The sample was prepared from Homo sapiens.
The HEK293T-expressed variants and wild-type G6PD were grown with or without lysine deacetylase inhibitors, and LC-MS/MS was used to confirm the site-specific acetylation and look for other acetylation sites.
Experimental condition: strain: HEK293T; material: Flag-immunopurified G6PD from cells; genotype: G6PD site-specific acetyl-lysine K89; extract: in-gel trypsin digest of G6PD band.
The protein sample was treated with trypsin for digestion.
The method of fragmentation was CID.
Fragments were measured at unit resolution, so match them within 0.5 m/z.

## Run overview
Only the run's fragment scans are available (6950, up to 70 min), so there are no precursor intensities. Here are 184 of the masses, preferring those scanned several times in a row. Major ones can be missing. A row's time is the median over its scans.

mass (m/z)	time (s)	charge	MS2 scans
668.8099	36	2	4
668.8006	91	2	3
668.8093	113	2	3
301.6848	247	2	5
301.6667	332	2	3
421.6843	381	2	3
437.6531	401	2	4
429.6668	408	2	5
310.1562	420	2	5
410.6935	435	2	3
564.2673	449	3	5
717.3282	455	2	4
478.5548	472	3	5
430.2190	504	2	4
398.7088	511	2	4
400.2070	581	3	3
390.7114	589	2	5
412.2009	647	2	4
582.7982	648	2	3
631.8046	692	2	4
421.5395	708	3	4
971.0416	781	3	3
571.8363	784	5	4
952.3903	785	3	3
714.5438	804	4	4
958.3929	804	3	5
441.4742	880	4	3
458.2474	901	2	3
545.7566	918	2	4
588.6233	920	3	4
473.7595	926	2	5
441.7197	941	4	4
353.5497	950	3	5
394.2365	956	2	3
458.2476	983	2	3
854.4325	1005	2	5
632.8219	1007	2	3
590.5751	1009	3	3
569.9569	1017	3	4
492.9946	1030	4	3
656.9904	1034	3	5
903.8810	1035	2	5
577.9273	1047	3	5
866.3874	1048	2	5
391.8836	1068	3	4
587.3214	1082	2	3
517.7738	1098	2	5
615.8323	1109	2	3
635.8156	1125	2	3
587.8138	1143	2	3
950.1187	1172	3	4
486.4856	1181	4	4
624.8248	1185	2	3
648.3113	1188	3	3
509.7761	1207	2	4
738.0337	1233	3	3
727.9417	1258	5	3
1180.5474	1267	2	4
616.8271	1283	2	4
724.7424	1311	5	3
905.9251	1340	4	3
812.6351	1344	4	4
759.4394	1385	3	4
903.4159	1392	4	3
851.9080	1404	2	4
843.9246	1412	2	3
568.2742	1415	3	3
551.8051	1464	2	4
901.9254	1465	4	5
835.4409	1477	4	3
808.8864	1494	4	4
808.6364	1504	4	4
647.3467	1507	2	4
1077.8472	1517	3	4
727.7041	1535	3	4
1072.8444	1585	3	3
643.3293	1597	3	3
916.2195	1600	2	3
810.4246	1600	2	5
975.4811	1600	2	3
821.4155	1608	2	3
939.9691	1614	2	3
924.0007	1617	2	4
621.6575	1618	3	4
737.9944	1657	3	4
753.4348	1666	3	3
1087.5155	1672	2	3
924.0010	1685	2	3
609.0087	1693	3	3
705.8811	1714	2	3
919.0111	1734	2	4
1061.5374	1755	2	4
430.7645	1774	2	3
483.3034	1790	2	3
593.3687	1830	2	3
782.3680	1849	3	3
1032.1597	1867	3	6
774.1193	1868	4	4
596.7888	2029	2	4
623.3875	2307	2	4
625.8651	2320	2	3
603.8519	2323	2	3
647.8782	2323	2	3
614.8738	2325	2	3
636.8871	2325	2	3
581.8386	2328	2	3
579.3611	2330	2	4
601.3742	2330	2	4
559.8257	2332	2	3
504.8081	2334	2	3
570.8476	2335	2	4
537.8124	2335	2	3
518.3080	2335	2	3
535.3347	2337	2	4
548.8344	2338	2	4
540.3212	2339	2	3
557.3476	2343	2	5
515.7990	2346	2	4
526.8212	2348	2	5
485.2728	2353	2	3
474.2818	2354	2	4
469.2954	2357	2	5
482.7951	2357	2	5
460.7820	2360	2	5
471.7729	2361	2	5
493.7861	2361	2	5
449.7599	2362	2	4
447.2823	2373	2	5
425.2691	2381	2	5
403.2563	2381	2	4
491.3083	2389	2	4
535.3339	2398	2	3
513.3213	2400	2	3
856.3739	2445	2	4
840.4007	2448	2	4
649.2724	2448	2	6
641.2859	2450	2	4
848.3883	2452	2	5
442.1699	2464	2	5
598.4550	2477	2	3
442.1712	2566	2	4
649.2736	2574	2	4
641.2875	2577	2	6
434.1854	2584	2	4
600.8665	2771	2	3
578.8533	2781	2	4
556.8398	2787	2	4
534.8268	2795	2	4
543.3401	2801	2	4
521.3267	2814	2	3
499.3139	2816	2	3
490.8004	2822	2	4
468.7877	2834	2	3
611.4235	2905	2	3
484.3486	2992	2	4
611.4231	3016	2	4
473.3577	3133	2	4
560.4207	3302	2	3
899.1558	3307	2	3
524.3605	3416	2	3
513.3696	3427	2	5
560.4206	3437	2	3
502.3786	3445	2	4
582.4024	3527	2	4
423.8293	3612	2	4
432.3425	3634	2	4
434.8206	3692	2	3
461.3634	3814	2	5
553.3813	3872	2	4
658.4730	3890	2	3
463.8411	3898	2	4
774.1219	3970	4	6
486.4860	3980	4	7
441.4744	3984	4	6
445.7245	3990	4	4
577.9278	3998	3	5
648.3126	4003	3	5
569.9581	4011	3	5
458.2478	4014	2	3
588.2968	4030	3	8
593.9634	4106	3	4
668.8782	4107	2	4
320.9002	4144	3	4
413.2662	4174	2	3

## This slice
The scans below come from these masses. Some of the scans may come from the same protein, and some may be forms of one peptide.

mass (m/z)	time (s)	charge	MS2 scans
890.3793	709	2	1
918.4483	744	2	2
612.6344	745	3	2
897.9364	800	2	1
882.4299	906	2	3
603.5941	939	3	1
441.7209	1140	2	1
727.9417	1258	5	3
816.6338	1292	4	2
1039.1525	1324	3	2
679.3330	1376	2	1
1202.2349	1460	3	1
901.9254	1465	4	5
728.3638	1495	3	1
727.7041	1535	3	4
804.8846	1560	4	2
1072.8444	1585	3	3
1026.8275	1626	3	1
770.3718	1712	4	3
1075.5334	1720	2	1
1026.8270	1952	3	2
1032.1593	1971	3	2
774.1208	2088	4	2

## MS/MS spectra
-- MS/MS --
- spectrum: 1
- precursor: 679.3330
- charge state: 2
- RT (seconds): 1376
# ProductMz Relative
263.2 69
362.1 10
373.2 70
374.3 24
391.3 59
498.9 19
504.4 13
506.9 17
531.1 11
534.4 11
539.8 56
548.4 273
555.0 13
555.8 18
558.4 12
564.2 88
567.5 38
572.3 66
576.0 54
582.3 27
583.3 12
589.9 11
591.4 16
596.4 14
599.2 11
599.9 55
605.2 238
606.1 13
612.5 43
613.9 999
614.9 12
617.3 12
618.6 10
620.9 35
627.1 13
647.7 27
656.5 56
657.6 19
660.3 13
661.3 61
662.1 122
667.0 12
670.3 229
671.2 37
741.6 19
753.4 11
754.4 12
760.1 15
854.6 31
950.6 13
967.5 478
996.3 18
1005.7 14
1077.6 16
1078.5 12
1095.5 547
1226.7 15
Peak labels:
263.2 y2+
373.2 y3-H2O+
391.3 y3+
548.4 b9++
572.3 y9++
605.2 b10-NH3++ or b10-H2O++
613.9 b10++
670.3 prec-H2O++
967.5 b8+
1095.5 b9+
Candidates: {"DVM[Oxidation]QNHLLQML": "very high"}
From: Glucose-6-phosphate 1-dehydrogenase (G6PD, P11413)

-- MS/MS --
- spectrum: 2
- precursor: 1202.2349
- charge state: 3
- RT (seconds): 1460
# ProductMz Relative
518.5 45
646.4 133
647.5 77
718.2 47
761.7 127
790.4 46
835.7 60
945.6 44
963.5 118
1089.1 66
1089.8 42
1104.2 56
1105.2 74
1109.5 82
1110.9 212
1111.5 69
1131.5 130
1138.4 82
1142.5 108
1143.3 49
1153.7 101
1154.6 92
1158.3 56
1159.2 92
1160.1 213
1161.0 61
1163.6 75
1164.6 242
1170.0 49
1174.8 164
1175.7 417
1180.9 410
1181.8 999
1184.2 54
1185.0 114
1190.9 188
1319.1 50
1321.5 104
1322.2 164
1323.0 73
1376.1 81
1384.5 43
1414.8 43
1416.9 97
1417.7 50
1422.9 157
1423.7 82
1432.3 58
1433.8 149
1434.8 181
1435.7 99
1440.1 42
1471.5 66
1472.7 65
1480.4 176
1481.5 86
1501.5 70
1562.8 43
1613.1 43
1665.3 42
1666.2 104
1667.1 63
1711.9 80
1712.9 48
Peak labels:
646.4 y5+
761.7 y6+
945.6 y8-H2O+
963.5 y8+
1180.9 y21-H2O++
1319.1 y23++
1321.5 b23++
1376.1 y24++
1416.9 y13-NH3+
1417.7 y13-NH3+ M+1
1432.3 y25++
1433.8 y13+
1711.9 b14+
1712.9 b14+ M+1
Candidates: {"DVM[Oxidation]QNHLLQMLC[Carbamidomethyl]LVAMEKPASTNSDDVRDEK picked at isotope +1": "low", "DVM[Oxidation]QNHLLQMLC[Carbamidomethyl]LVAMEKPASTN[Deamidated]SDDVRDEK": "very low"}
From: Glucose-6-phosphate 1-dehydrogenase (G6PD, P11413), if the peptide is right

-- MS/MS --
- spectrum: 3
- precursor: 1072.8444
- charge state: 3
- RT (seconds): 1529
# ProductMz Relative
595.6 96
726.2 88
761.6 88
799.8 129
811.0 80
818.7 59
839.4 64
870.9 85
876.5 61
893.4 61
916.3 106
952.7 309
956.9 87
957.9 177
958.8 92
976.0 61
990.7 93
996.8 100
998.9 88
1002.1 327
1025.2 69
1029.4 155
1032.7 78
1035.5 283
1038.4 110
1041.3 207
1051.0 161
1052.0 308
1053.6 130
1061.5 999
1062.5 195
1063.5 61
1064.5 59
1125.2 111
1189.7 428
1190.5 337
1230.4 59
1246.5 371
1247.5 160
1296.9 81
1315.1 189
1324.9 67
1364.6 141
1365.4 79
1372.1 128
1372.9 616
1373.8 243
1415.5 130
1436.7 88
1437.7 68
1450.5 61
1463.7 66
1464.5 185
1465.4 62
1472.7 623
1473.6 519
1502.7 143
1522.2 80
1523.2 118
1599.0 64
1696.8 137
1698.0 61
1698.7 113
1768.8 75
Peak labels:
595.6 y11++
726.2 b6+
799.8 b13++
839.4 b7+
893.4 y8+
952.7 b8+
957.9 y25+++
1061.5 y10+
1062.5 y10+ M+1
1189.7 y11+ or y21++
1246.5 y22++
1315.1 y23++
1324.9 b11+
1372.1 y24++
1522.2 b27++
1696.8 b14+
1698.0 b14+ M+1
Candidates: {"DVMQN[Deamidated]HLLQMLC[Carbamidomethyl]LVAMEKPASTNSDDVR": "low", "DVMQ[Deamidated]NHLLQMLC[Carbamidomethyl]LVAMEKPASTNSDDVR": "very low", "DVMQNHLLQMLC[Carbamidomethyl]LVAMEKPASTN[Deamidated]SDDVR": "very low"}
From: Glucose-6-phosphate 1-dehydrogenase (G6PD, P11413), if the peptide is right

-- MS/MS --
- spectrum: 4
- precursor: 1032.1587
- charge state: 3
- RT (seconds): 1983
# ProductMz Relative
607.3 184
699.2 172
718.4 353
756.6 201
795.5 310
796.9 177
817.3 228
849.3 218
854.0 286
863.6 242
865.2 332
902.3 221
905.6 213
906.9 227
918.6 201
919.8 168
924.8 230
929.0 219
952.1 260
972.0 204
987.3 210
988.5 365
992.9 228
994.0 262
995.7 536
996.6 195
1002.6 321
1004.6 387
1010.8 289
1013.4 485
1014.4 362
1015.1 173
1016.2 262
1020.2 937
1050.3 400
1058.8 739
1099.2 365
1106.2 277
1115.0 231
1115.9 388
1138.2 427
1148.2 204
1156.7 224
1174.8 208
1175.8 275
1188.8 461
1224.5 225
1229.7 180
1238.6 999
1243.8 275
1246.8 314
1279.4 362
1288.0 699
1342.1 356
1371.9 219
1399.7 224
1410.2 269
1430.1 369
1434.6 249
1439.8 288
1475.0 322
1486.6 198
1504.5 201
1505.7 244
Peak labels:
718.4 y8+
795.5 y15++
865.2 y9+
992.9 b17-H2O++
1058.8 b18++
1106.2 b19-H2O++
1115.0 b19++
1138.2 y21++
1188.8 b20++
1224.5 y23++
1238.6 y12+
1288.0 y24++
1486.6 b13-H2O+
1504.5 b13+
Candidates: {"EELFQGDAFHQSDTHIFIIM[Oxidation]GASGDLAK picked at isotope +1": "moderate"}
From: Glucose-6-phosphate 1-dehydrogenase (G6PD, P11413), if the peptide is right

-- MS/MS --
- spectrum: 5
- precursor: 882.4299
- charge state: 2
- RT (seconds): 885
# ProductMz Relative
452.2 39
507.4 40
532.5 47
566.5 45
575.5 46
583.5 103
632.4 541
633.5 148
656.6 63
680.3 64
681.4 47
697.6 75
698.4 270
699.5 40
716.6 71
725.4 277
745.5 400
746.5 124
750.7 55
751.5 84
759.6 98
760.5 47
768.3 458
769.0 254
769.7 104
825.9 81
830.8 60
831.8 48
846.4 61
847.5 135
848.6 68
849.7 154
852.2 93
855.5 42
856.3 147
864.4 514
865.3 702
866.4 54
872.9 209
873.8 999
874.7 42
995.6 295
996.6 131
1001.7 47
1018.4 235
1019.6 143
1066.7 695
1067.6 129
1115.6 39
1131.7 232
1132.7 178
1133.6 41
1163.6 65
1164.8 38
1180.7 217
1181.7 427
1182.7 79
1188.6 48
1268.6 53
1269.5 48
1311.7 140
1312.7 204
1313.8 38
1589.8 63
Peak labels:
452.2 b4+
583.5 b5+
680.3 b6-NH3+
697.6 b6+
725.4 y13++
751.5 b7-NH3+
768.3 b7+
769.0 y14++
825.9 y15++
864.4 b8-NH3+
873.8 prec-H2O++
1001.7 b9-NH3+
1018.4 b9+
1019.6 b9+ M+1
1131.7 b10+
1132.7 b10+ M+1
1163.6 y11-H2O+
1181.7 y11+
1182.7 y11+ M+1
1188.6 b11+
1312.7 y12+
1313.8 y12+ M+1
1589.8 b15+
Candidates: {"LNSHMNALHLGSQAN[Deamidated]R": "low", "LNSHMNALHLGSQ[Deamidated]ANR": "very low", "LNSHMN[Deamidated]ALHLGSQANR": "very low"}
From: Glucose-6-phosphate 1-dehydrogenase (G6PD, P11413)

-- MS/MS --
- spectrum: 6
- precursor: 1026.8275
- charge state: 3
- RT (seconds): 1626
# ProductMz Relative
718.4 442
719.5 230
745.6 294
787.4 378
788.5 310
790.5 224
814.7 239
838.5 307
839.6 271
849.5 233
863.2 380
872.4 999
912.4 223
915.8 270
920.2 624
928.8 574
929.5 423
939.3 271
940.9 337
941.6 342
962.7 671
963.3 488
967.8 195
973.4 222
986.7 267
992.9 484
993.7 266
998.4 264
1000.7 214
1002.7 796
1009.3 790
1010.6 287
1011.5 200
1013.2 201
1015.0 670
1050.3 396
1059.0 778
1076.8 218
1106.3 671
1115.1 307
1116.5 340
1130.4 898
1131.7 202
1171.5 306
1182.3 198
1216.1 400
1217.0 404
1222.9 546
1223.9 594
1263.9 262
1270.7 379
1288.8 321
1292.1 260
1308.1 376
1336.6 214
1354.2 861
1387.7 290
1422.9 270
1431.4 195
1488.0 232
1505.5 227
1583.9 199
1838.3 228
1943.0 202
Peak labels:
718.4 y8+
719.5 y8+ M+1
787.4 y15++
849.5 y9+
872.4 b15++
920.2 b16-H2O++
962.7 y10+
1002.7 b17++
1059.0 b18++
1130.4 y21++
1216.1 y23++
1222.9 y12+
1288.8 b23++
1354.2 y25++
1431.4 b26++
1505.5 b13+
Candidates: {"EELFQ[Deamidated]GDAFHQSDTHIFIIMGASGDLAK": "low", "EELFQGDAFHQ[Deamidated]SDTHIFIIMGASGDLAK": "very low", "EELFQGDAFHQSDTHIFIIMGASGDLAK picked at isotope +1": "very low"}
From: Glucose-6-phosphate 1-dehydrogenase (G6PD, P11413)

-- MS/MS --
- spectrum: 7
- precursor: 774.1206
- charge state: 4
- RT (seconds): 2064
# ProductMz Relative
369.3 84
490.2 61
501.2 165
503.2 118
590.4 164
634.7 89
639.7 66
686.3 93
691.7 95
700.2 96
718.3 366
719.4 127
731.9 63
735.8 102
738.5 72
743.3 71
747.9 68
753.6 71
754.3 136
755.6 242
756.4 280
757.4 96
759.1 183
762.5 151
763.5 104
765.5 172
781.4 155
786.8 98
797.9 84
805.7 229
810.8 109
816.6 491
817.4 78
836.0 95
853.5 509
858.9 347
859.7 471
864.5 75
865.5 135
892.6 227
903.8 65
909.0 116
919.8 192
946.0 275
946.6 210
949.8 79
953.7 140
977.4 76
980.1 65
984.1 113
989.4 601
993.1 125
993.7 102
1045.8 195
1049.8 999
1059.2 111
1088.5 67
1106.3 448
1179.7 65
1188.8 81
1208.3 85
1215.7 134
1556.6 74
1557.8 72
Peak labels: no assignments
Candidates: no peptide assigned

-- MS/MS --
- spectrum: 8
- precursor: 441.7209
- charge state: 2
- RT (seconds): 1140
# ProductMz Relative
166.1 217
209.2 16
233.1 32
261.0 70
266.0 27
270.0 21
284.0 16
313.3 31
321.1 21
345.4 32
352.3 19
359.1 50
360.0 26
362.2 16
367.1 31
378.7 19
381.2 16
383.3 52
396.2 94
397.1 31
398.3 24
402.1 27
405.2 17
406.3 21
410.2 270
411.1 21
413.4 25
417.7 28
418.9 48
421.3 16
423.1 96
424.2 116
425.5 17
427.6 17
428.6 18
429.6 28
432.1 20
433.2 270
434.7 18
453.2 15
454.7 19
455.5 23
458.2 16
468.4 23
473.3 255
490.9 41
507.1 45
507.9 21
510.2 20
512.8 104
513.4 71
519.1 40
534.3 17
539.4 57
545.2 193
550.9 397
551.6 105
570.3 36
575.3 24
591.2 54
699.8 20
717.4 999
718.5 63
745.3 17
Peak labels:
166.1 y1+
313.3 y2+
410.2 y3+
411.1 y3+ M+1
473.3 b4+
539.4 y4+
570.3 b5+
717.4 b6+
718.5 b6+ M+1
Candidates: {"KQSEPFF": "high"}
From: Glucose-6-phosphate 1-dehydrogenase (G6PD, P11413)

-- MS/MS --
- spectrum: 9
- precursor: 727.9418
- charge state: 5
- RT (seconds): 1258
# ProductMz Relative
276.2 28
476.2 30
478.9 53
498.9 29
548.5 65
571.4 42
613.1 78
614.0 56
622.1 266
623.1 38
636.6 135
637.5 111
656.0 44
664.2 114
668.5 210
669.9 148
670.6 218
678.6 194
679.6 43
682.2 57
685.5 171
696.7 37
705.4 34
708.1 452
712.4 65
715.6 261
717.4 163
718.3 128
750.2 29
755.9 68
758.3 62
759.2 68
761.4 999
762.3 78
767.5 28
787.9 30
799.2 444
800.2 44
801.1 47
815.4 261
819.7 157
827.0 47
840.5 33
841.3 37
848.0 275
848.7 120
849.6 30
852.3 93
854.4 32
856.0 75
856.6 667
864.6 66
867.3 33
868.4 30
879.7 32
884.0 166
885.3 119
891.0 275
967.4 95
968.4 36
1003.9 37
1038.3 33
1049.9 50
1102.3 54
Peak labels:
276.2 y2+
622.1 b10++
678.6 b11++
708.1 y19+++
717.4 y13++
761.4 y6+
762.3 y6+ M+1
799.2 y21+++
891.0 b15-H2O++
Candidates: {"DVMQNHLLQM[Dioxidation]LC[Carbamidomethyl]LVAM[Oxidation]EKPASTNSDDVRDEK": "very low", "DVM[Dioxidation]QNHLLQMLC[Carbamidomethyl]LVAM[Oxidation]EKPASTNSDDVRDEK": "very low", "DVM[Oxidation]QNHLLQM[Dioxidation]LC[Carbamidomethyl]LVAMEKPASTNSDDVRDEK": "very low"}
From: Glucose-6-phosphate 1-dehydrogenase (G6PD, P11413), if the peptide is right

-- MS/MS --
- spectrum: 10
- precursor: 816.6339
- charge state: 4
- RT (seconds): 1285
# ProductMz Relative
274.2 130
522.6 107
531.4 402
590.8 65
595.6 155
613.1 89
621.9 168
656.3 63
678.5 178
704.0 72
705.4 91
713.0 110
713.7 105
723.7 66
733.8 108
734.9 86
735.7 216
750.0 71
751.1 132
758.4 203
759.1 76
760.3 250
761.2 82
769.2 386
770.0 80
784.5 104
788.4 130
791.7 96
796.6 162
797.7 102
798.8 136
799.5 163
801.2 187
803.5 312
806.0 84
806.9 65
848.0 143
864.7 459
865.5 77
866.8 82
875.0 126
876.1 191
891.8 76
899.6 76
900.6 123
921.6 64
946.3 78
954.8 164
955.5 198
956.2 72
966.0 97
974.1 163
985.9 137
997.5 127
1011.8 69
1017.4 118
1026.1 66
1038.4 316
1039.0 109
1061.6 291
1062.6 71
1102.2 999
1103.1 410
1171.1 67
Peak labels:
274.2 y2+
531.4 y10++
595.6 y11++
621.9 b10++
678.5 b11++
705.4 y6+
758.4 b12++
769.2 y14++
788.4 y7-H2O+
864.7 b14++
875.0 y16++
1017.4 y26+++
1038.4 b17++
1061.6 y10+ or b9-H2O+
1102.2 b18++
Candidates: {"DVMQNHLLQM[Dioxidation]LC[Carbamidomethyl]LVAM[Oxidation]EKPASTNSDDVR": "low", "DVM[Dioxidation]QNHLLQMLC[Carbamidomethyl]LVAM[Oxidation]EKPASTNSDDVR": "very low"}
From: Glucose-6-phosphate 1-dehydrogenase (G6PD, P11413)

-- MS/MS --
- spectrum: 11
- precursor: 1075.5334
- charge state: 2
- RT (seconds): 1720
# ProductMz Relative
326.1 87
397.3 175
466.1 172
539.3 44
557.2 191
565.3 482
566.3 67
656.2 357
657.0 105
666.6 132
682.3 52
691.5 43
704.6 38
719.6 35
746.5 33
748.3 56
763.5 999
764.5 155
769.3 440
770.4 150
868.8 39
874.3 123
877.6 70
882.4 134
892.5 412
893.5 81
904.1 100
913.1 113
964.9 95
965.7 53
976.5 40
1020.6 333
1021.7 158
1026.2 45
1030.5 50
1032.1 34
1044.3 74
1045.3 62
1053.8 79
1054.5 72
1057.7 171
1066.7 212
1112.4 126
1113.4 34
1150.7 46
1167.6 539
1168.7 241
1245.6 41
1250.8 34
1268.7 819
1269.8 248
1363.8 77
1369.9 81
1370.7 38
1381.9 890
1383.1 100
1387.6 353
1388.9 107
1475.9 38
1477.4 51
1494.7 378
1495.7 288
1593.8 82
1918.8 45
Peak labels:
326.1 b3+
397.3 b4+
539.3 b5-H2O+
557.2 b5+
656.2 b6+
657.0 b6+ M+1
666.6 y6+
691.5 y12++
746.5 y7-NH3+
748.3 y13++
763.5 y7+
764.5 y7+ M+1
769.3 b7+
770.4 b7+ M+1
877.6 y15++
882.4 b8+
892.5 y8+
893.5 y8+ M+1
904.1 y16-H2O++
913.1 y16++
965.7 b9-H2O+
1020.6 y9+
1021.7 y9+ M+1
1066.7 prec-H2O++
1150.7 y10-NH3+
1167.6 y10+
1168.7 y10+ M+1
1250.8 y11-H2O+
1268.7 y11+
1269.8 y11+ M+1
1363.8 y12-H2O+
1369.9 b12-H2O+
1381.9 y12+
1387.6 b12+
1494.7 y13+
1495.7 y13+ M+1
1593.8 y14+
1918.8 b17+
Candidates: {"DN[Ammonia-loss]IAC[Carbamidomethyl]VILTFKEPFGTEGR": "moderate"}
From: Glucose-6-phosphate 1-dehydrogenase (G6PD, P11413), if the peptide is right

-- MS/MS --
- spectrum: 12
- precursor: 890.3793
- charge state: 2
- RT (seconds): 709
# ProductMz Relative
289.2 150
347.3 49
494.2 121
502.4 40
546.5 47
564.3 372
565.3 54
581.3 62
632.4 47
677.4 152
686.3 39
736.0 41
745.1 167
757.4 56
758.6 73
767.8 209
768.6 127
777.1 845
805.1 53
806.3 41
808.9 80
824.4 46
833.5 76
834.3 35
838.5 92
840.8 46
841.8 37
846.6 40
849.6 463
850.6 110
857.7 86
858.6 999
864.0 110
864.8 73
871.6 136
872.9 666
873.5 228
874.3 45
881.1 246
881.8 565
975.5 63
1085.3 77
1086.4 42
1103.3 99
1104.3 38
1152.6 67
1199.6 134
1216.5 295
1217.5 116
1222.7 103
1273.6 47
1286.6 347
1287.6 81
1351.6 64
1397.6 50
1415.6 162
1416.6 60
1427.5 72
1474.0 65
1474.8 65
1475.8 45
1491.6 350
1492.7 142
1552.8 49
Peak labels:
289.2 y2+
347.3 b3-H2O+
494.2 b4+
564.3 y4+
565.3 y4+ M+1
581.3 b5+
677.4 y5+
767.8 y12-H2O++
777.1 y12++
824.4 y13-H2O++
833.5 y13++
881.8 prec-H2O++
975.5 b8+
1199.6 y9+
1216.5 b10+
1217.5 b10+ M+1
1273.6 b11+
1286.6 y10+
1287.6 y10+ M+1
1397.6 y11-H2O+
1415.6 y11+
1416.6 y11+ M+1
1491.6 b12+
1492.7 b12+ M+1
1552.8 y12+
Candidates: {"NIHESC[Carbamidomethyl]M[Oxidation]SQIGW[Dioxidation]NR": "high"}
From: Glucose-6-phosphate 1-dehydrogenase (G6PD, P11413)

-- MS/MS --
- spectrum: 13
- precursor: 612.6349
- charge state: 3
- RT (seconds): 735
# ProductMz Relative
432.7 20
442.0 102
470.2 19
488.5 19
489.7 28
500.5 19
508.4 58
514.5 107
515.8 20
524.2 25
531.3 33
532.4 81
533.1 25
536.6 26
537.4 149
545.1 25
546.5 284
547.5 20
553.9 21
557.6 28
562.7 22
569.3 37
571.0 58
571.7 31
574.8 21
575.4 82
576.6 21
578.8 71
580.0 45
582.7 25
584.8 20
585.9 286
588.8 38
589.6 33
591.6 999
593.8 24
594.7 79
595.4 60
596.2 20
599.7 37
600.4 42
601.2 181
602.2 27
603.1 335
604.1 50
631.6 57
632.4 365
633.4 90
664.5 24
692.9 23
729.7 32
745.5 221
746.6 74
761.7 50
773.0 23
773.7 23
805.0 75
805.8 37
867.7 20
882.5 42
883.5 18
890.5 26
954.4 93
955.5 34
Peak labels: no assignments
Candidates: not identified

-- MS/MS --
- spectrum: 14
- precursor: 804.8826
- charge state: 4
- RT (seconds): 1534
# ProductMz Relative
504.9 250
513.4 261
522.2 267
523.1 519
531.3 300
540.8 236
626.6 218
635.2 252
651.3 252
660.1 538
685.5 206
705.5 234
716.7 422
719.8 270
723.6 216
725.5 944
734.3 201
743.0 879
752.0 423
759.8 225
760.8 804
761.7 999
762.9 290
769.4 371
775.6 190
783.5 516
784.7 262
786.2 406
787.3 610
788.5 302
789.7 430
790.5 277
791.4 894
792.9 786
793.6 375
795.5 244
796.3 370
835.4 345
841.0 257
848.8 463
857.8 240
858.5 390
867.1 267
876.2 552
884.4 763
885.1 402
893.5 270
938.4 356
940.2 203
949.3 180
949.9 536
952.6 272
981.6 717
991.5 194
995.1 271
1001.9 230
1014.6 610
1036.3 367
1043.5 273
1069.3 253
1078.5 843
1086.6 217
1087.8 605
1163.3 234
Peak labels:
531.3 y10++
540.8 b9++ or y15+++
705.5 y6+
743.0 b12++
760.8 y14++
775.6 b20+++
793.6 y21+++
848.8 b14++
867.1 y16++
884.4 b15++
893.5 y8+
949.9 b16++
952.6 b8+
1014.6 b17++
1043.5 y10-H2O+
1069.3 y19++
1078.5 b18++
Candidates: {"DVMQN[Deamidated]HLLQMLC[Carbamidomethyl]LVAMEKPASTNSDDVR": "low", "DVMQ[Deamidated]NHLLQMLC[Carbamidomethyl]LVAMEKPASTNSDDVR": "very low", "DVMQNHLLQ[Deamidated]MLC[Carbamidomethyl]LVAMEKPASTNSDDVR": "very low"}
From: Glucose-6-phosphate 1-dehydrogenase (G6PD, P11413)

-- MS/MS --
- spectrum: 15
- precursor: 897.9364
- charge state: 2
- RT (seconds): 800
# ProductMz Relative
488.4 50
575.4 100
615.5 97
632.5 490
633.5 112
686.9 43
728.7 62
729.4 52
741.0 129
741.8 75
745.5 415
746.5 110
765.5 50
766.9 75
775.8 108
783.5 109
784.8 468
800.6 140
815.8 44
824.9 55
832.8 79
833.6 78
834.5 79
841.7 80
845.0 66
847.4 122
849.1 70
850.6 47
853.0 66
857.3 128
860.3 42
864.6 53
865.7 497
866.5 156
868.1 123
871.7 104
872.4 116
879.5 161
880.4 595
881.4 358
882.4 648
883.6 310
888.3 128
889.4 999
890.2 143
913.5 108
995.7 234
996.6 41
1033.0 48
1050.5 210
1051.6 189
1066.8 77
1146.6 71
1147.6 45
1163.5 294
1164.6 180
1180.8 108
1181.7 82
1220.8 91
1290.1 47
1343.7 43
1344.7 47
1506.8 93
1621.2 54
Peak labels:
488.4 y4+
575.4 y5+
615.5 b5+ or y6-NH3+
632.5 y6+
633.5 y6+ M+1
729.4 b6+
741.0 y13++
745.5 y7+
746.5 y7+ M+1
783.5 b7-NH3+
784.8 y14++
800.6 b7+
841.7 y15++
864.6 y8-H2O+
882.4 y8+
883.6 y8+ M+1
889.4 prec-H2O++
913.5 b8+
995.7 y9+
996.6 y9+ M+1
1050.5 b9+
1066.8 y10+
1146.6 b10-NH3+
1147.6 b10-NH3+ M+1
1163.5 b10+
1164.6 b10+ M+1
1180.8 y11+
1181.7 y11+ M+1
1220.8 b11+
1343.7 y12+
1506.8 b14+
Candidates: {"LNSHM[Dioxidation]NALHLGSQANR": "high"}
From: Glucose-6-phosphate 1-dehydrogenase (G6PD, P11413)

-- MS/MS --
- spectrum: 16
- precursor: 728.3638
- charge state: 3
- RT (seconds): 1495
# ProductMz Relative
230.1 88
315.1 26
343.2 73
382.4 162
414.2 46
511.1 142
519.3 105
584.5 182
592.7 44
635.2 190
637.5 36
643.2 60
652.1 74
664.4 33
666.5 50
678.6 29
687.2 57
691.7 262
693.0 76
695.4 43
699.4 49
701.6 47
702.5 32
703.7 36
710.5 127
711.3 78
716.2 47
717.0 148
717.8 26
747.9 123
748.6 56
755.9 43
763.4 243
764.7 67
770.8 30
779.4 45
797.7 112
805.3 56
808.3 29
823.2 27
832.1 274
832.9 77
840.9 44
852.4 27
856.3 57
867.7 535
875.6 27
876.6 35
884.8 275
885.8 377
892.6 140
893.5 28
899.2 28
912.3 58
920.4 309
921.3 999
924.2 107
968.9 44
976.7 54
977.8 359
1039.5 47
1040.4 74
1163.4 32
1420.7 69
Peak labels: no assignments
Candidates: no reliable match

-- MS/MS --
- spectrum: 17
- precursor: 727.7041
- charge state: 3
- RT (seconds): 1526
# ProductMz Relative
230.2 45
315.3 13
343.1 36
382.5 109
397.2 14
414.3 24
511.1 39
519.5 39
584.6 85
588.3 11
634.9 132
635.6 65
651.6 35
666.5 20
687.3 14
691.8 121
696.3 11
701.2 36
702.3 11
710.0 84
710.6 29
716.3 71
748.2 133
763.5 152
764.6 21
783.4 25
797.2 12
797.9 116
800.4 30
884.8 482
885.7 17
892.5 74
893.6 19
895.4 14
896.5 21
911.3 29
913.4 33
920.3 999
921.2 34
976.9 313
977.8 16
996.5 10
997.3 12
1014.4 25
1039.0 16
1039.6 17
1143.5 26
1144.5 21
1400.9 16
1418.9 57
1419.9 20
Peak labels:
230.2 b2+
382.5 y7++
414.3 b4+
511.1 y9++
519.5 y5+
584.6 y10++
634.9 y11++
651.6 y17+++
666.5 y6+
691.8 y12++
710.0 b12++
748.2 y13++
763.5 y7+
764.6 y7+ M+1
783.4 b7-NH3+
797.9 y14++
800.4 b7+
884.8 y15++
892.5 y8+
893.6 y8+ M+1
896.5 b8-NH3+
913.4 b8+
920.3 y16++
976.9 y17++
1418.9 b12+
1419.9 b12+ M+1
Candidates: {"DNIAC[Propionamide]VILTFKEPFGTEGR": "high"}
From: Glucose-6-phosphate 1-dehydrogenase (G6PD, P11413)

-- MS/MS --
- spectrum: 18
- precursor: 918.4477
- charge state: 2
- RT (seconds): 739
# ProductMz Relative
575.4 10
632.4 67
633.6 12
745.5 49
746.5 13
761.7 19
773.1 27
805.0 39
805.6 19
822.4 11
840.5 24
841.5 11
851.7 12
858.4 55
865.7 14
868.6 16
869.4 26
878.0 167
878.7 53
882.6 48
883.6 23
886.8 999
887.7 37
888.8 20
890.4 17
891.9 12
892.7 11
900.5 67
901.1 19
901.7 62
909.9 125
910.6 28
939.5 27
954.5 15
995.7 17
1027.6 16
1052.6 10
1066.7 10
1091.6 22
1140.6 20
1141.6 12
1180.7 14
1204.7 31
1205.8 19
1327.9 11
Peak labels: no assignments
Candidates: not identified

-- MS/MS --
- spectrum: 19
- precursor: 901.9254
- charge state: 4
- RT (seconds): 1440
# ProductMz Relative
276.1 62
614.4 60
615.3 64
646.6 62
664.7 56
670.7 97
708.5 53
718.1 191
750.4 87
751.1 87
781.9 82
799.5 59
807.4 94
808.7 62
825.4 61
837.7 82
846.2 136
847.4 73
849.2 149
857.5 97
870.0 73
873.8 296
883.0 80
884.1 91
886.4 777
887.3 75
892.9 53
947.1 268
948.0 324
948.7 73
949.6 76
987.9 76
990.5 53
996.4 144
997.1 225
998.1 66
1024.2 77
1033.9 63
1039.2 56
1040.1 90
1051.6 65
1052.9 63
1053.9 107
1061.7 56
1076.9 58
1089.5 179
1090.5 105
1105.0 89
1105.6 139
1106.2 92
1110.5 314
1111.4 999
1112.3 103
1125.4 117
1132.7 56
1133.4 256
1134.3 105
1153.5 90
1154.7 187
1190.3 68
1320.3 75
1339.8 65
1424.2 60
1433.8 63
Peak labels:
276.1 y2+
670.7 b11++
718.1 y13++
781.9 y14++
846.2 y15++
883.0 b15-H2O++
997.1 y18++
1053.9 y19++
1110.5 b29+++
1133.4 y20++
1190.3 y21++
1339.8 b11+
Candidates: {"DVM[Oxidation]QNHLLQMLC[Carbamidomethyl]LVAMEKPASTN[Deamidated]SDDVRDEK": "moderate"}
From: Glucose-6-phosphate 1-dehydrogenase (G6PD, P11413), if the peptide is right

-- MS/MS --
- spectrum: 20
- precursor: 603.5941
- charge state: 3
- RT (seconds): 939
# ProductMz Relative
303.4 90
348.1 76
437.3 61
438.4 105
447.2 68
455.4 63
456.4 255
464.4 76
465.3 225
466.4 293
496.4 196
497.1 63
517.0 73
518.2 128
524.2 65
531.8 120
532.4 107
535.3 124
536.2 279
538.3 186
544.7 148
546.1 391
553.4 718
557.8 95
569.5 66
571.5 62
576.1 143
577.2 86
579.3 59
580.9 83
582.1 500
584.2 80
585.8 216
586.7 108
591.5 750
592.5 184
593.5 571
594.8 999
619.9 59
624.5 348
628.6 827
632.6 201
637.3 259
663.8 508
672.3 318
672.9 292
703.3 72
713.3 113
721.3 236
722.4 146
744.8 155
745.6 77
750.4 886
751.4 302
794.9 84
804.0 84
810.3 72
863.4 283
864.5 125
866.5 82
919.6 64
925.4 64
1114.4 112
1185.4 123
Peak labels:
303.4 y2+
437.3 a4+
447.2 b4-H2O+
465.3 b4+
466.4 y3+
544.7 y9++
553.4 y4+
557.8 b10++
593.5 b11++ or b6+
619.9 b12-H2O++
624.5 y5+
628.6 y11-H2O++ or b12++
637.3 y11++
672.3 b13++
721.3 b7+
794.9 y14-H2O++
804.0 y14++
866.5 b8-H2O+
925.4 y8+
Candidates: {"N[Deamidated]SYVAGQYDDAASYQR": "high"}
From: Glucose-6-phosphate 1-dehydrogenase (G6PD, P11413)

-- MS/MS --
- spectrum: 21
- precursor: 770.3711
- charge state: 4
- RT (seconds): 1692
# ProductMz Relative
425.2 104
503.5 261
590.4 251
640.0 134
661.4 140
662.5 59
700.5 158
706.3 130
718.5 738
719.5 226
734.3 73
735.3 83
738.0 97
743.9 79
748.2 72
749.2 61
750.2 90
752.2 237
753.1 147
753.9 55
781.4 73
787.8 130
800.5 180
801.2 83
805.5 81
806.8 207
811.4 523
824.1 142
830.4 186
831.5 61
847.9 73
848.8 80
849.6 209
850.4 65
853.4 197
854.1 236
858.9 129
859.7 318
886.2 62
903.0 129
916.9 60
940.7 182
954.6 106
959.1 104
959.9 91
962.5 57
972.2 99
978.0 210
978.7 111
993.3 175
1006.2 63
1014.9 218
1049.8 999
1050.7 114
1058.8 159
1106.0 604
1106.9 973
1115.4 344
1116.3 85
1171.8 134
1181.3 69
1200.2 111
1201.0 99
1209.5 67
Peak labels:
503.5 y5+
590.4 y6+
661.4 y7+
662.5 y7+ M+1
706.3 b18+++
718.5 y8+
719.5 y8+ M+1
787.8 y15++ or b20+++
806.8 b21+++
811.4 y23+++
830.4 b22+++
849.6 y9+
850.4 y9+ M+1
854.1 y24+++
903.0 y25+++
962.5 y10+
1049.8 b18-H2O++
1058.8 b18++
1115.4 b19++
1171.8 b20-H2O++
1200.2 b21-H2O++
1209.5 b21++
Candidates: {"EELFQGDAFHQSDTHIFIIMGASGDLAK picked at isotope +1": "moderate", "EELFQGDAFHQ[Deamidated]SDTHIFIIMGASGDLAK": "very low", "EELFQ[Deamidated]GDAFHQSDTHIFIIMGASGDLAK": "very low"}
From: Glucose-6-phosphate 1-dehydrogenase (G6PD, P11413)

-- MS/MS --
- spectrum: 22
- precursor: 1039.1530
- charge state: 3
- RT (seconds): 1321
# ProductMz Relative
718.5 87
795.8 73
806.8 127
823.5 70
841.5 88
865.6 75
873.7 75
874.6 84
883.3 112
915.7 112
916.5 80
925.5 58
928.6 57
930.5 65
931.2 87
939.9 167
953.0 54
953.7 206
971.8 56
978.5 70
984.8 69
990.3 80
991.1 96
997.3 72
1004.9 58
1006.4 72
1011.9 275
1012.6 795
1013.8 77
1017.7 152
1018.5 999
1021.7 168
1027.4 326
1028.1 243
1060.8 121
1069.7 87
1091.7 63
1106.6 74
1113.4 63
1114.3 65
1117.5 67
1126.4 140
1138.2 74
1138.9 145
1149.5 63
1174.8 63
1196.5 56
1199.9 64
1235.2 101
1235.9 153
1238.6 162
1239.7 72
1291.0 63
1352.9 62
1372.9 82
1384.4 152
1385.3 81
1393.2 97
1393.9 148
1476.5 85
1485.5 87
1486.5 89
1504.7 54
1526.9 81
Peak labels:
718.5 y8+
865.6 y9+
883.3 b15++
915.7 y25+++
939.9 b16++
978.5 y10+
1012.6 b17++
1069.7 b18++
1091.7 y11+
1113.4 y20++
1126.4 b19++
1235.2 y23++
1238.6 y12+
1239.7 y12+ M+1
1372.9 y25++
1393.2 b25++
1485.5 b27++
Candidates: {"EELFQGDAFHQSDTHIFIIM[Oxidation]GASGDLAK and a sodium ion in place of a proton (+21.982 Da), position not fixed by the fragments": "high"}
From: Glucose-6-phosphate 1-dehydrogenase (G6PD, P11413)

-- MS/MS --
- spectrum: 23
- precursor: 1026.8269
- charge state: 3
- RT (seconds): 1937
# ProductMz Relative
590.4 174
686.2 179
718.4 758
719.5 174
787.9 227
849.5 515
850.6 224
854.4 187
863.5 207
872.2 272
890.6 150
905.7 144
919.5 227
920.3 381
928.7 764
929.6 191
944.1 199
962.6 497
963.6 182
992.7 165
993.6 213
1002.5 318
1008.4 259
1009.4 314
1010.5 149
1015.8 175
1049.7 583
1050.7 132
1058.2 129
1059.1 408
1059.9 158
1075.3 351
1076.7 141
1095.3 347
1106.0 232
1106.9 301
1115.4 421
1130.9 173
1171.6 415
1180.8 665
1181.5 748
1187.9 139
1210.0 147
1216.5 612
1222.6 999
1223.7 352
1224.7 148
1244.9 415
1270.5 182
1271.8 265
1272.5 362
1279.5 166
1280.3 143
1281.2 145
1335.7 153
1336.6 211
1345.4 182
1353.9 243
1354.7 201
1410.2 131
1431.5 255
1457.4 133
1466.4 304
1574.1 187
Relative to scan 22, this peptide measures about 36.98 Da lighter. Shared peaks include that scan's y8+. Moved by the same mass, divided by the ion's charge: scan 22's y20++ to 1095.3, y23++ to 1216.5.
Peak labels:
590.4 y6+
718.4 y8+
719.5 y8+ M+1
849.5 y9+
850.6 y9+ M+1
854.4 y24+++
863.5 b15-H2O++
890.6 b8+
944.1 y18-H2O++
962.6 y10+
963.6 y10+ M+1
993.6 b17-H2O++
1002.5 b17++
1059.1 b18++
1095.3 y20++
1115.4 b19++
1130.9 y21++
1210.0 b21++
1216.5 y23++
1222.6 y12+
1223.7 y12+ M+1
1244.9 b22++
1271.8 y24-H2O++
1335.7 y13+
1431.5 b26++
Candidates: {"EELFQGDAFHQ[Deamidated]SDTHIFIIMGASGDLAK": "low", "EELFQGDAFHQSDTHIFIIMGASGDLAK picked at isotope +1": "very low"}
From: Glucose-6-phosphate 1-dehydrogenase (G6PD, P11413), if the peptide is right

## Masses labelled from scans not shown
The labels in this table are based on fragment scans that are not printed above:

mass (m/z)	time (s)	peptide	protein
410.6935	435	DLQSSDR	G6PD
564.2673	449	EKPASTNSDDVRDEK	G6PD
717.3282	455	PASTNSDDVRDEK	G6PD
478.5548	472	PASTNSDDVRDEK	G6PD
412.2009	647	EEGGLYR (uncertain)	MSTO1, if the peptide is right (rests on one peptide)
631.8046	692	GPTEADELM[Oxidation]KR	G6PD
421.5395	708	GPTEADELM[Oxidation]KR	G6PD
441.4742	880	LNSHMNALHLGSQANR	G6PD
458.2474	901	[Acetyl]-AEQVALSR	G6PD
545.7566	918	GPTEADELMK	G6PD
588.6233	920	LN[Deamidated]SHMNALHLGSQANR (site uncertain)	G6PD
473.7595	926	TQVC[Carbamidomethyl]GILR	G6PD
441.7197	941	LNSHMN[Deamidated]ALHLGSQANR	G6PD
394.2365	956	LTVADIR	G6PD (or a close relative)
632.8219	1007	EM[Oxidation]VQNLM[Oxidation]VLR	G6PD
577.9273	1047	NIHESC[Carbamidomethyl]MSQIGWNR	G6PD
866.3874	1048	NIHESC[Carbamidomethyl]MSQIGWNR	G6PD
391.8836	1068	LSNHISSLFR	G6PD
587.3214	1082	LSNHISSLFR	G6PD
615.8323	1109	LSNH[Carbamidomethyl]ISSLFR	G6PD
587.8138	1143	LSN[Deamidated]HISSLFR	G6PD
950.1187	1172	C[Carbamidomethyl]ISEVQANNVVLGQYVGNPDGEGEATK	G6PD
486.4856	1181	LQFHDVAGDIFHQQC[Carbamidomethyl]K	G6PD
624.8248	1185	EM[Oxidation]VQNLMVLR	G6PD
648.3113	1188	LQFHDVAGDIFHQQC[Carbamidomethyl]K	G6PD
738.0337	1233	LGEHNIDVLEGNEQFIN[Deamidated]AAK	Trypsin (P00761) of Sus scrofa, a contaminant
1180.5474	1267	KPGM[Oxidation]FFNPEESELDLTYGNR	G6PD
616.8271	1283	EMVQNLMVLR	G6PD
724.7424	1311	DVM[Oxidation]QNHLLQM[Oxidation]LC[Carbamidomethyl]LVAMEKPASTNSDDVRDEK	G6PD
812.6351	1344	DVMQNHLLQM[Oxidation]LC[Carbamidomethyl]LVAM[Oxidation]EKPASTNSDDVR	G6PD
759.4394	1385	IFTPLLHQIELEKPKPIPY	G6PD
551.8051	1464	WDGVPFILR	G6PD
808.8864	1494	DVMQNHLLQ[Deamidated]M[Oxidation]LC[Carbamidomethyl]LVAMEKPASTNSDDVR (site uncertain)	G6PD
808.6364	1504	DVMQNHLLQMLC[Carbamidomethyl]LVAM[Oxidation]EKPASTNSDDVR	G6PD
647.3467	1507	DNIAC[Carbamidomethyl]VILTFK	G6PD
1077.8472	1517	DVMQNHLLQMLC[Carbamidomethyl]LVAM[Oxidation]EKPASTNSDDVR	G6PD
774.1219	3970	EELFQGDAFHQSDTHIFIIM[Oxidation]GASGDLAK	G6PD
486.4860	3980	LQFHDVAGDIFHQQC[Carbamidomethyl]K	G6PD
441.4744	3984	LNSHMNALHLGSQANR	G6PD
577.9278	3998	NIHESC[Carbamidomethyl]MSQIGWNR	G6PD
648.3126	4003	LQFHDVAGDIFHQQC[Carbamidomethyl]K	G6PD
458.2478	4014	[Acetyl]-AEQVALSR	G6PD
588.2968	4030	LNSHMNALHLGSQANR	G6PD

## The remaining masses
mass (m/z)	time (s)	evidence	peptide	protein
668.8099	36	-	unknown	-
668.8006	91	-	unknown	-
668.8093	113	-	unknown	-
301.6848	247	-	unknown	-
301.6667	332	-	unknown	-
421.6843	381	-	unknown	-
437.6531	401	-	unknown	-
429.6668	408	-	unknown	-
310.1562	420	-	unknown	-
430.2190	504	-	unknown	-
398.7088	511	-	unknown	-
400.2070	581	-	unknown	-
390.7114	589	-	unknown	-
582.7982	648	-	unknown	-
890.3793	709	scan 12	NIHESC[Carbamidomethyl]M[Oxidation]SQIGW[Dioxidation]NR	G6PD
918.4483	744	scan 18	unknown	-
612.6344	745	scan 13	unknown	-
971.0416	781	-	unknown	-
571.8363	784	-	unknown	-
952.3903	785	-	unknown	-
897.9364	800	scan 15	LNSHM[Dioxidation]NALHLGSQANR	G6PD
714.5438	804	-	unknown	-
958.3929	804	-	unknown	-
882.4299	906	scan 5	LNSHMNALHLGSQAN[Deamidated]R (site uncertain)	G6PD
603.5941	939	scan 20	N[Deamidated]SYVAGQYDDAASYQR	G6PD
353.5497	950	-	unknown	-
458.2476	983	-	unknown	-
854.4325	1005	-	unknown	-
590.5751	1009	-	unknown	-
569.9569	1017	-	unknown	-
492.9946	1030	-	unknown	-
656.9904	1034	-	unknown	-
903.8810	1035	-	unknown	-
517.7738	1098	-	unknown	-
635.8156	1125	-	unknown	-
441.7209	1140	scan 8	KQSEPFF	G6PD
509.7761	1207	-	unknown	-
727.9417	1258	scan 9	DVMQNHLLQM[Dioxidation]LC[Carbamidomethyl]LVAM[Oxidation]EKPASTNSDDVRDEK (only a guess)	G6PD, if the peptide is right
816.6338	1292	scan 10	DVMQNHLLQM[Dioxidation]LC[Carbamidomethyl]LVAM[Oxidation]EKPASTNSDDVR (site uncertain)	G6PD
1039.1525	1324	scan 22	EELFQGDAFHQSDTHIFIIM[Oxidation]GASGDLAK, carrying a sodium ion in place of a proton (+21.982 Da) at an undetermined site	G6PD
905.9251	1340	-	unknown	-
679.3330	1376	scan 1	DVM[Oxidation]QNHLLQML	G6PD
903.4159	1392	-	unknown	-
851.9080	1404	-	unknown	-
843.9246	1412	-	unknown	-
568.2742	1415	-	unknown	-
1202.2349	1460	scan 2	DVM[Oxidation]QNHLLQMLC[Carbamidomethyl]LVAMEKPASTNSDDVRDEK picked at isotope +1 (uncertain)	G6PD, if the peptide is right
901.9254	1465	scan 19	DVM[Oxidation]QNHLLQMLC[Carbamidomethyl]LVAMEKPASTN[Deamidated]SDDVRDEK (uncertain)	G6PD, if the peptide is right
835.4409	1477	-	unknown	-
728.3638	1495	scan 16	unknown	-
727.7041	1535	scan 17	DNIAC[Propionamide]VILTFKEPFGTEGR	G6PD
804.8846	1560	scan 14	DVMQN[Deamidated]HLLQMLC[Carbamidomethyl]LVAMEKPASTNSDDVR (site uncertain)	G6PD
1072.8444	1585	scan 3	DVMQN[Deamidated]HLLQMLC[Carbamidomethyl]LVAMEKPASTNSDDVR (uncertain)	G6PD, if the peptide is right
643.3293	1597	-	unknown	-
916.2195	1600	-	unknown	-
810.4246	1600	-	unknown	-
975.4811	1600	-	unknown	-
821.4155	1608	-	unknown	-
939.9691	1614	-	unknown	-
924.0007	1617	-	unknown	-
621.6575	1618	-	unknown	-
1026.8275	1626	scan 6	EELFQ[Deamidated]GDAFHQSDTHIFIIMGASGDLAK (modification uncertain)	G6PD
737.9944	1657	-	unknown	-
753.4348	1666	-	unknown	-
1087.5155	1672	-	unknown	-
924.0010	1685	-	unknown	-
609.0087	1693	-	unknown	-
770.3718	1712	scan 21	EELFQGDAFHQSDTHIFIIMGASGDLAK picked at isotope +1 (modification uncertain)	G6PD
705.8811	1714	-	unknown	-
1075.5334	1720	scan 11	DN[Ammonia-loss]IAC[Carbamidomethyl]VILTFKEPFGTEGR (uncertain)	G6PD, if the peptide is right
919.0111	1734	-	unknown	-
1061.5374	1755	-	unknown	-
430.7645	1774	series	probably a PEG-type polymer or detergent, one of a series 44.026 Da apart in neutral mass	-
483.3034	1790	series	probably a PEG-type polymer or detergent, one of a series 44.026 Da apart in neutral mass	-
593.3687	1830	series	probably a PEG-type polymer or detergent, one of a series 44.026 Da apart in neutral mass	-
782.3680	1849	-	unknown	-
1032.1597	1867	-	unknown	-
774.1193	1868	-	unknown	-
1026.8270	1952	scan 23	EELFQGDAFHQ[Deamidated]SDTHIFIIMGASGDLAK (uncertain)	G6PD, if the peptide is right
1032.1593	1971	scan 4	EELFQGDAFHQSDTHIFIIM[Oxidation]GASGDLAK picked at isotope +1 (uncertain)	G6PD, if the peptide is right
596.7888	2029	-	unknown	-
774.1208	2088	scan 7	unknown	-
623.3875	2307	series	probably a PEG-type polymer or detergent, one of a series 44.026 Da apart in neutral mass	-
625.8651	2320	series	probably a PEG-type polymer or detergent, one of a series 44.026 Da apart in neutral mass	-
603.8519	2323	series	probably a PEG-type polymer or detergent, one of a series 44.026 Da apart in neutral mass	-
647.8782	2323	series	probably a PEG-type polymer or detergent, one of a series 44.026 Da apart in neutral mass	-
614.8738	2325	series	probably a PEG-type polymer or detergent, one of a series 44.026 Da apart in neutral mass	-
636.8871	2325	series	probably a PEG-type polymer or detergent, one of a series 44.026 Da apart in neutral mass	-
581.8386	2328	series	probably a PEG-type polymer or detergent, one of a series 44.026 Da apart in neutral mass	-
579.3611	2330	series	probably a PEG-type polymer or detergent, one of a series 44.026 Da apart in neutral mass	-
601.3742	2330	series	probably a PEG-type polymer or detergent, one of a series 44.026 Da apart in neutral mass	-
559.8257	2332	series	probably a PEG-type polymer or detergent, one of a series 44.026 Da apart in neutral mass	-
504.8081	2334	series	probably a PEG-type polymer or detergent, one of a series 44.026 Da apart in neutral mass	-
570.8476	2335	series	probably a PEG-type polymer or detergent, one of a series 44.026 Da apart in neutral mass	-
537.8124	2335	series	probably a PEG-type polymer or detergent, one of a series 44.026 Da apart in neutral mass	-
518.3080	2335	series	probably a PEG-type polymer or detergent, one of a series 44.026 Da apart in neutral mass	-
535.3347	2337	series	probably a PEG-type polymer or detergent, one of a series 44.026 Da apart in neutral mass	-
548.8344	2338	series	probably a PEG-type polymer or detergent, one of a series 44.026 Da apart in neutral mass	-
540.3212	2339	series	probably a PEG-type polymer or detergent, one of a series 44.026 Da apart in neutral mass	-
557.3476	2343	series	probably a PEG-type polymer or detergent, one of a series 44.026 Da apart in neutral mass	-
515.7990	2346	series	probably a PEG-type polymer or detergent, one of a series 44.026 Da apart in neutral mass	-
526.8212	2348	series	probably a PEG-type polymer or detergent, one of a series 44.026 Da apart in neutral mass	-
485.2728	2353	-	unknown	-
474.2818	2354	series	probably a PEG-type polymer or detergent, one of a series 44.026 Da apart in neutral mass	-
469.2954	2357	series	probably a PEG-type polymer or detergent, one of a series 44.026 Da apart in neutral mass	-
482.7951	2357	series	probably a PEG-type polymer or detergent, one of a series 44.026 Da apart in neutral mass	-
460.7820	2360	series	probably a PEG-type polymer or detergent, one of a series 44.026 Da apart in neutral mass	-
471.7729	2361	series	probably a PEG-type polymer or detergent, one of a series 44.026 Da apart in neutral mass	-
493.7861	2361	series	probably a PEG-type polymer or detergent, one of a series 44.026 Da apart in neutral mass	-
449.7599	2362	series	probably a PEG-type polymer or detergent, one of a series 44.026 Da apart in neutral mass	-
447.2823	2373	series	probably a PEG-type polymer or detergent, one of a series 44.026 Da apart in neutral mass	-
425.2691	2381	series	probably a PEG-type polymer or detergent, one of a series 44.026 Da apart in neutral mass	-
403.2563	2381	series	probably a PEG-type polymer or detergent, one of a series 44.026 Da apart in neutral mass	-
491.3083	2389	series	probably a PEG-type polymer or detergent, one of a series 44.026 Da apart in neutral mass	-
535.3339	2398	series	probably a PEG-type polymer or detergent, one of a series 44.026 Da apart in neutral mass	-
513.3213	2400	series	probably a PEG-type polymer or detergent, one of a series 44.026 Da apart in neutral mass	-
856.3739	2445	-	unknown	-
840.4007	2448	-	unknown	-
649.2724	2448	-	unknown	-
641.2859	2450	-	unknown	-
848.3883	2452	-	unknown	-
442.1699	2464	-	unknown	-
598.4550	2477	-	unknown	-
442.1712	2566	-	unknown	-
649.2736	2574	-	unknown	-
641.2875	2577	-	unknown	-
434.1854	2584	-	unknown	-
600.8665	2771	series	probably a PEG-type polymer or detergent, one of a series 44.026 Da apart in neutral mass	-
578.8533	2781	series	probably a PEG-type polymer or detergent, one of a series 44.026 Da apart in neutral mass	-
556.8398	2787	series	probably a PEG-type polymer or detergent, one of a series 44.026 Da apart in neutral mass	-
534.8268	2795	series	probably a PEG-type polymer or detergent, one of a series 44.026 Da apart in neutral mass	-
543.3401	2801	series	probably a PEG-type polymer or detergent, one of a series 44.026 Da apart in neutral mass	-
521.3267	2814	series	probably a PEG-type polymer or detergent, one of a series 44.026 Da apart in neutral mass	-
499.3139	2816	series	probably a PEG-type polymer or detergent, one of a series 44.026 Da apart in neutral mass	-
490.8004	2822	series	probably a PEG-type polymer or detergent, one of a series 44.026 Da apart in neutral mass	-
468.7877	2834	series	probably a PEG-type polymer or detergent, one of a series 44.026 Da apart in neutral mass	-
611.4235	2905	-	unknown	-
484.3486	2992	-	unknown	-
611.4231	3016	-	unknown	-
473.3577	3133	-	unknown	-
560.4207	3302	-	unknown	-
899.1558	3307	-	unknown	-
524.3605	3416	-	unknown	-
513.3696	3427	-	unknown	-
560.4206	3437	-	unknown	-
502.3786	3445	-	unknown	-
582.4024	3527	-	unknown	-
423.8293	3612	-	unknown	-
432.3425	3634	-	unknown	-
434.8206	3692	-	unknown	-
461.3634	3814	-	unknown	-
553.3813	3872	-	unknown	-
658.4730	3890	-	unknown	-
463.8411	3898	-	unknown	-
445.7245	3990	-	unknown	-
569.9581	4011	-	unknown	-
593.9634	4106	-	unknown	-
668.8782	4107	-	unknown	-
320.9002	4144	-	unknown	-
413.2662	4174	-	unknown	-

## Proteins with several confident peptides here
- Scans 1, 5, 6, 8, 10, 12, 14, 15, 17, 20, 21 and 22: 8 peptides of Glucose-6-phosphate 1-dehydrogenase (G6PD, P11413). These scans cover residues 18-45, 82-88, 105-136, 153-166, 228-246 and 258-285 of its 515 residues. Scans 2, 3, 4, 9, 11, 19 and 23 may belong here too.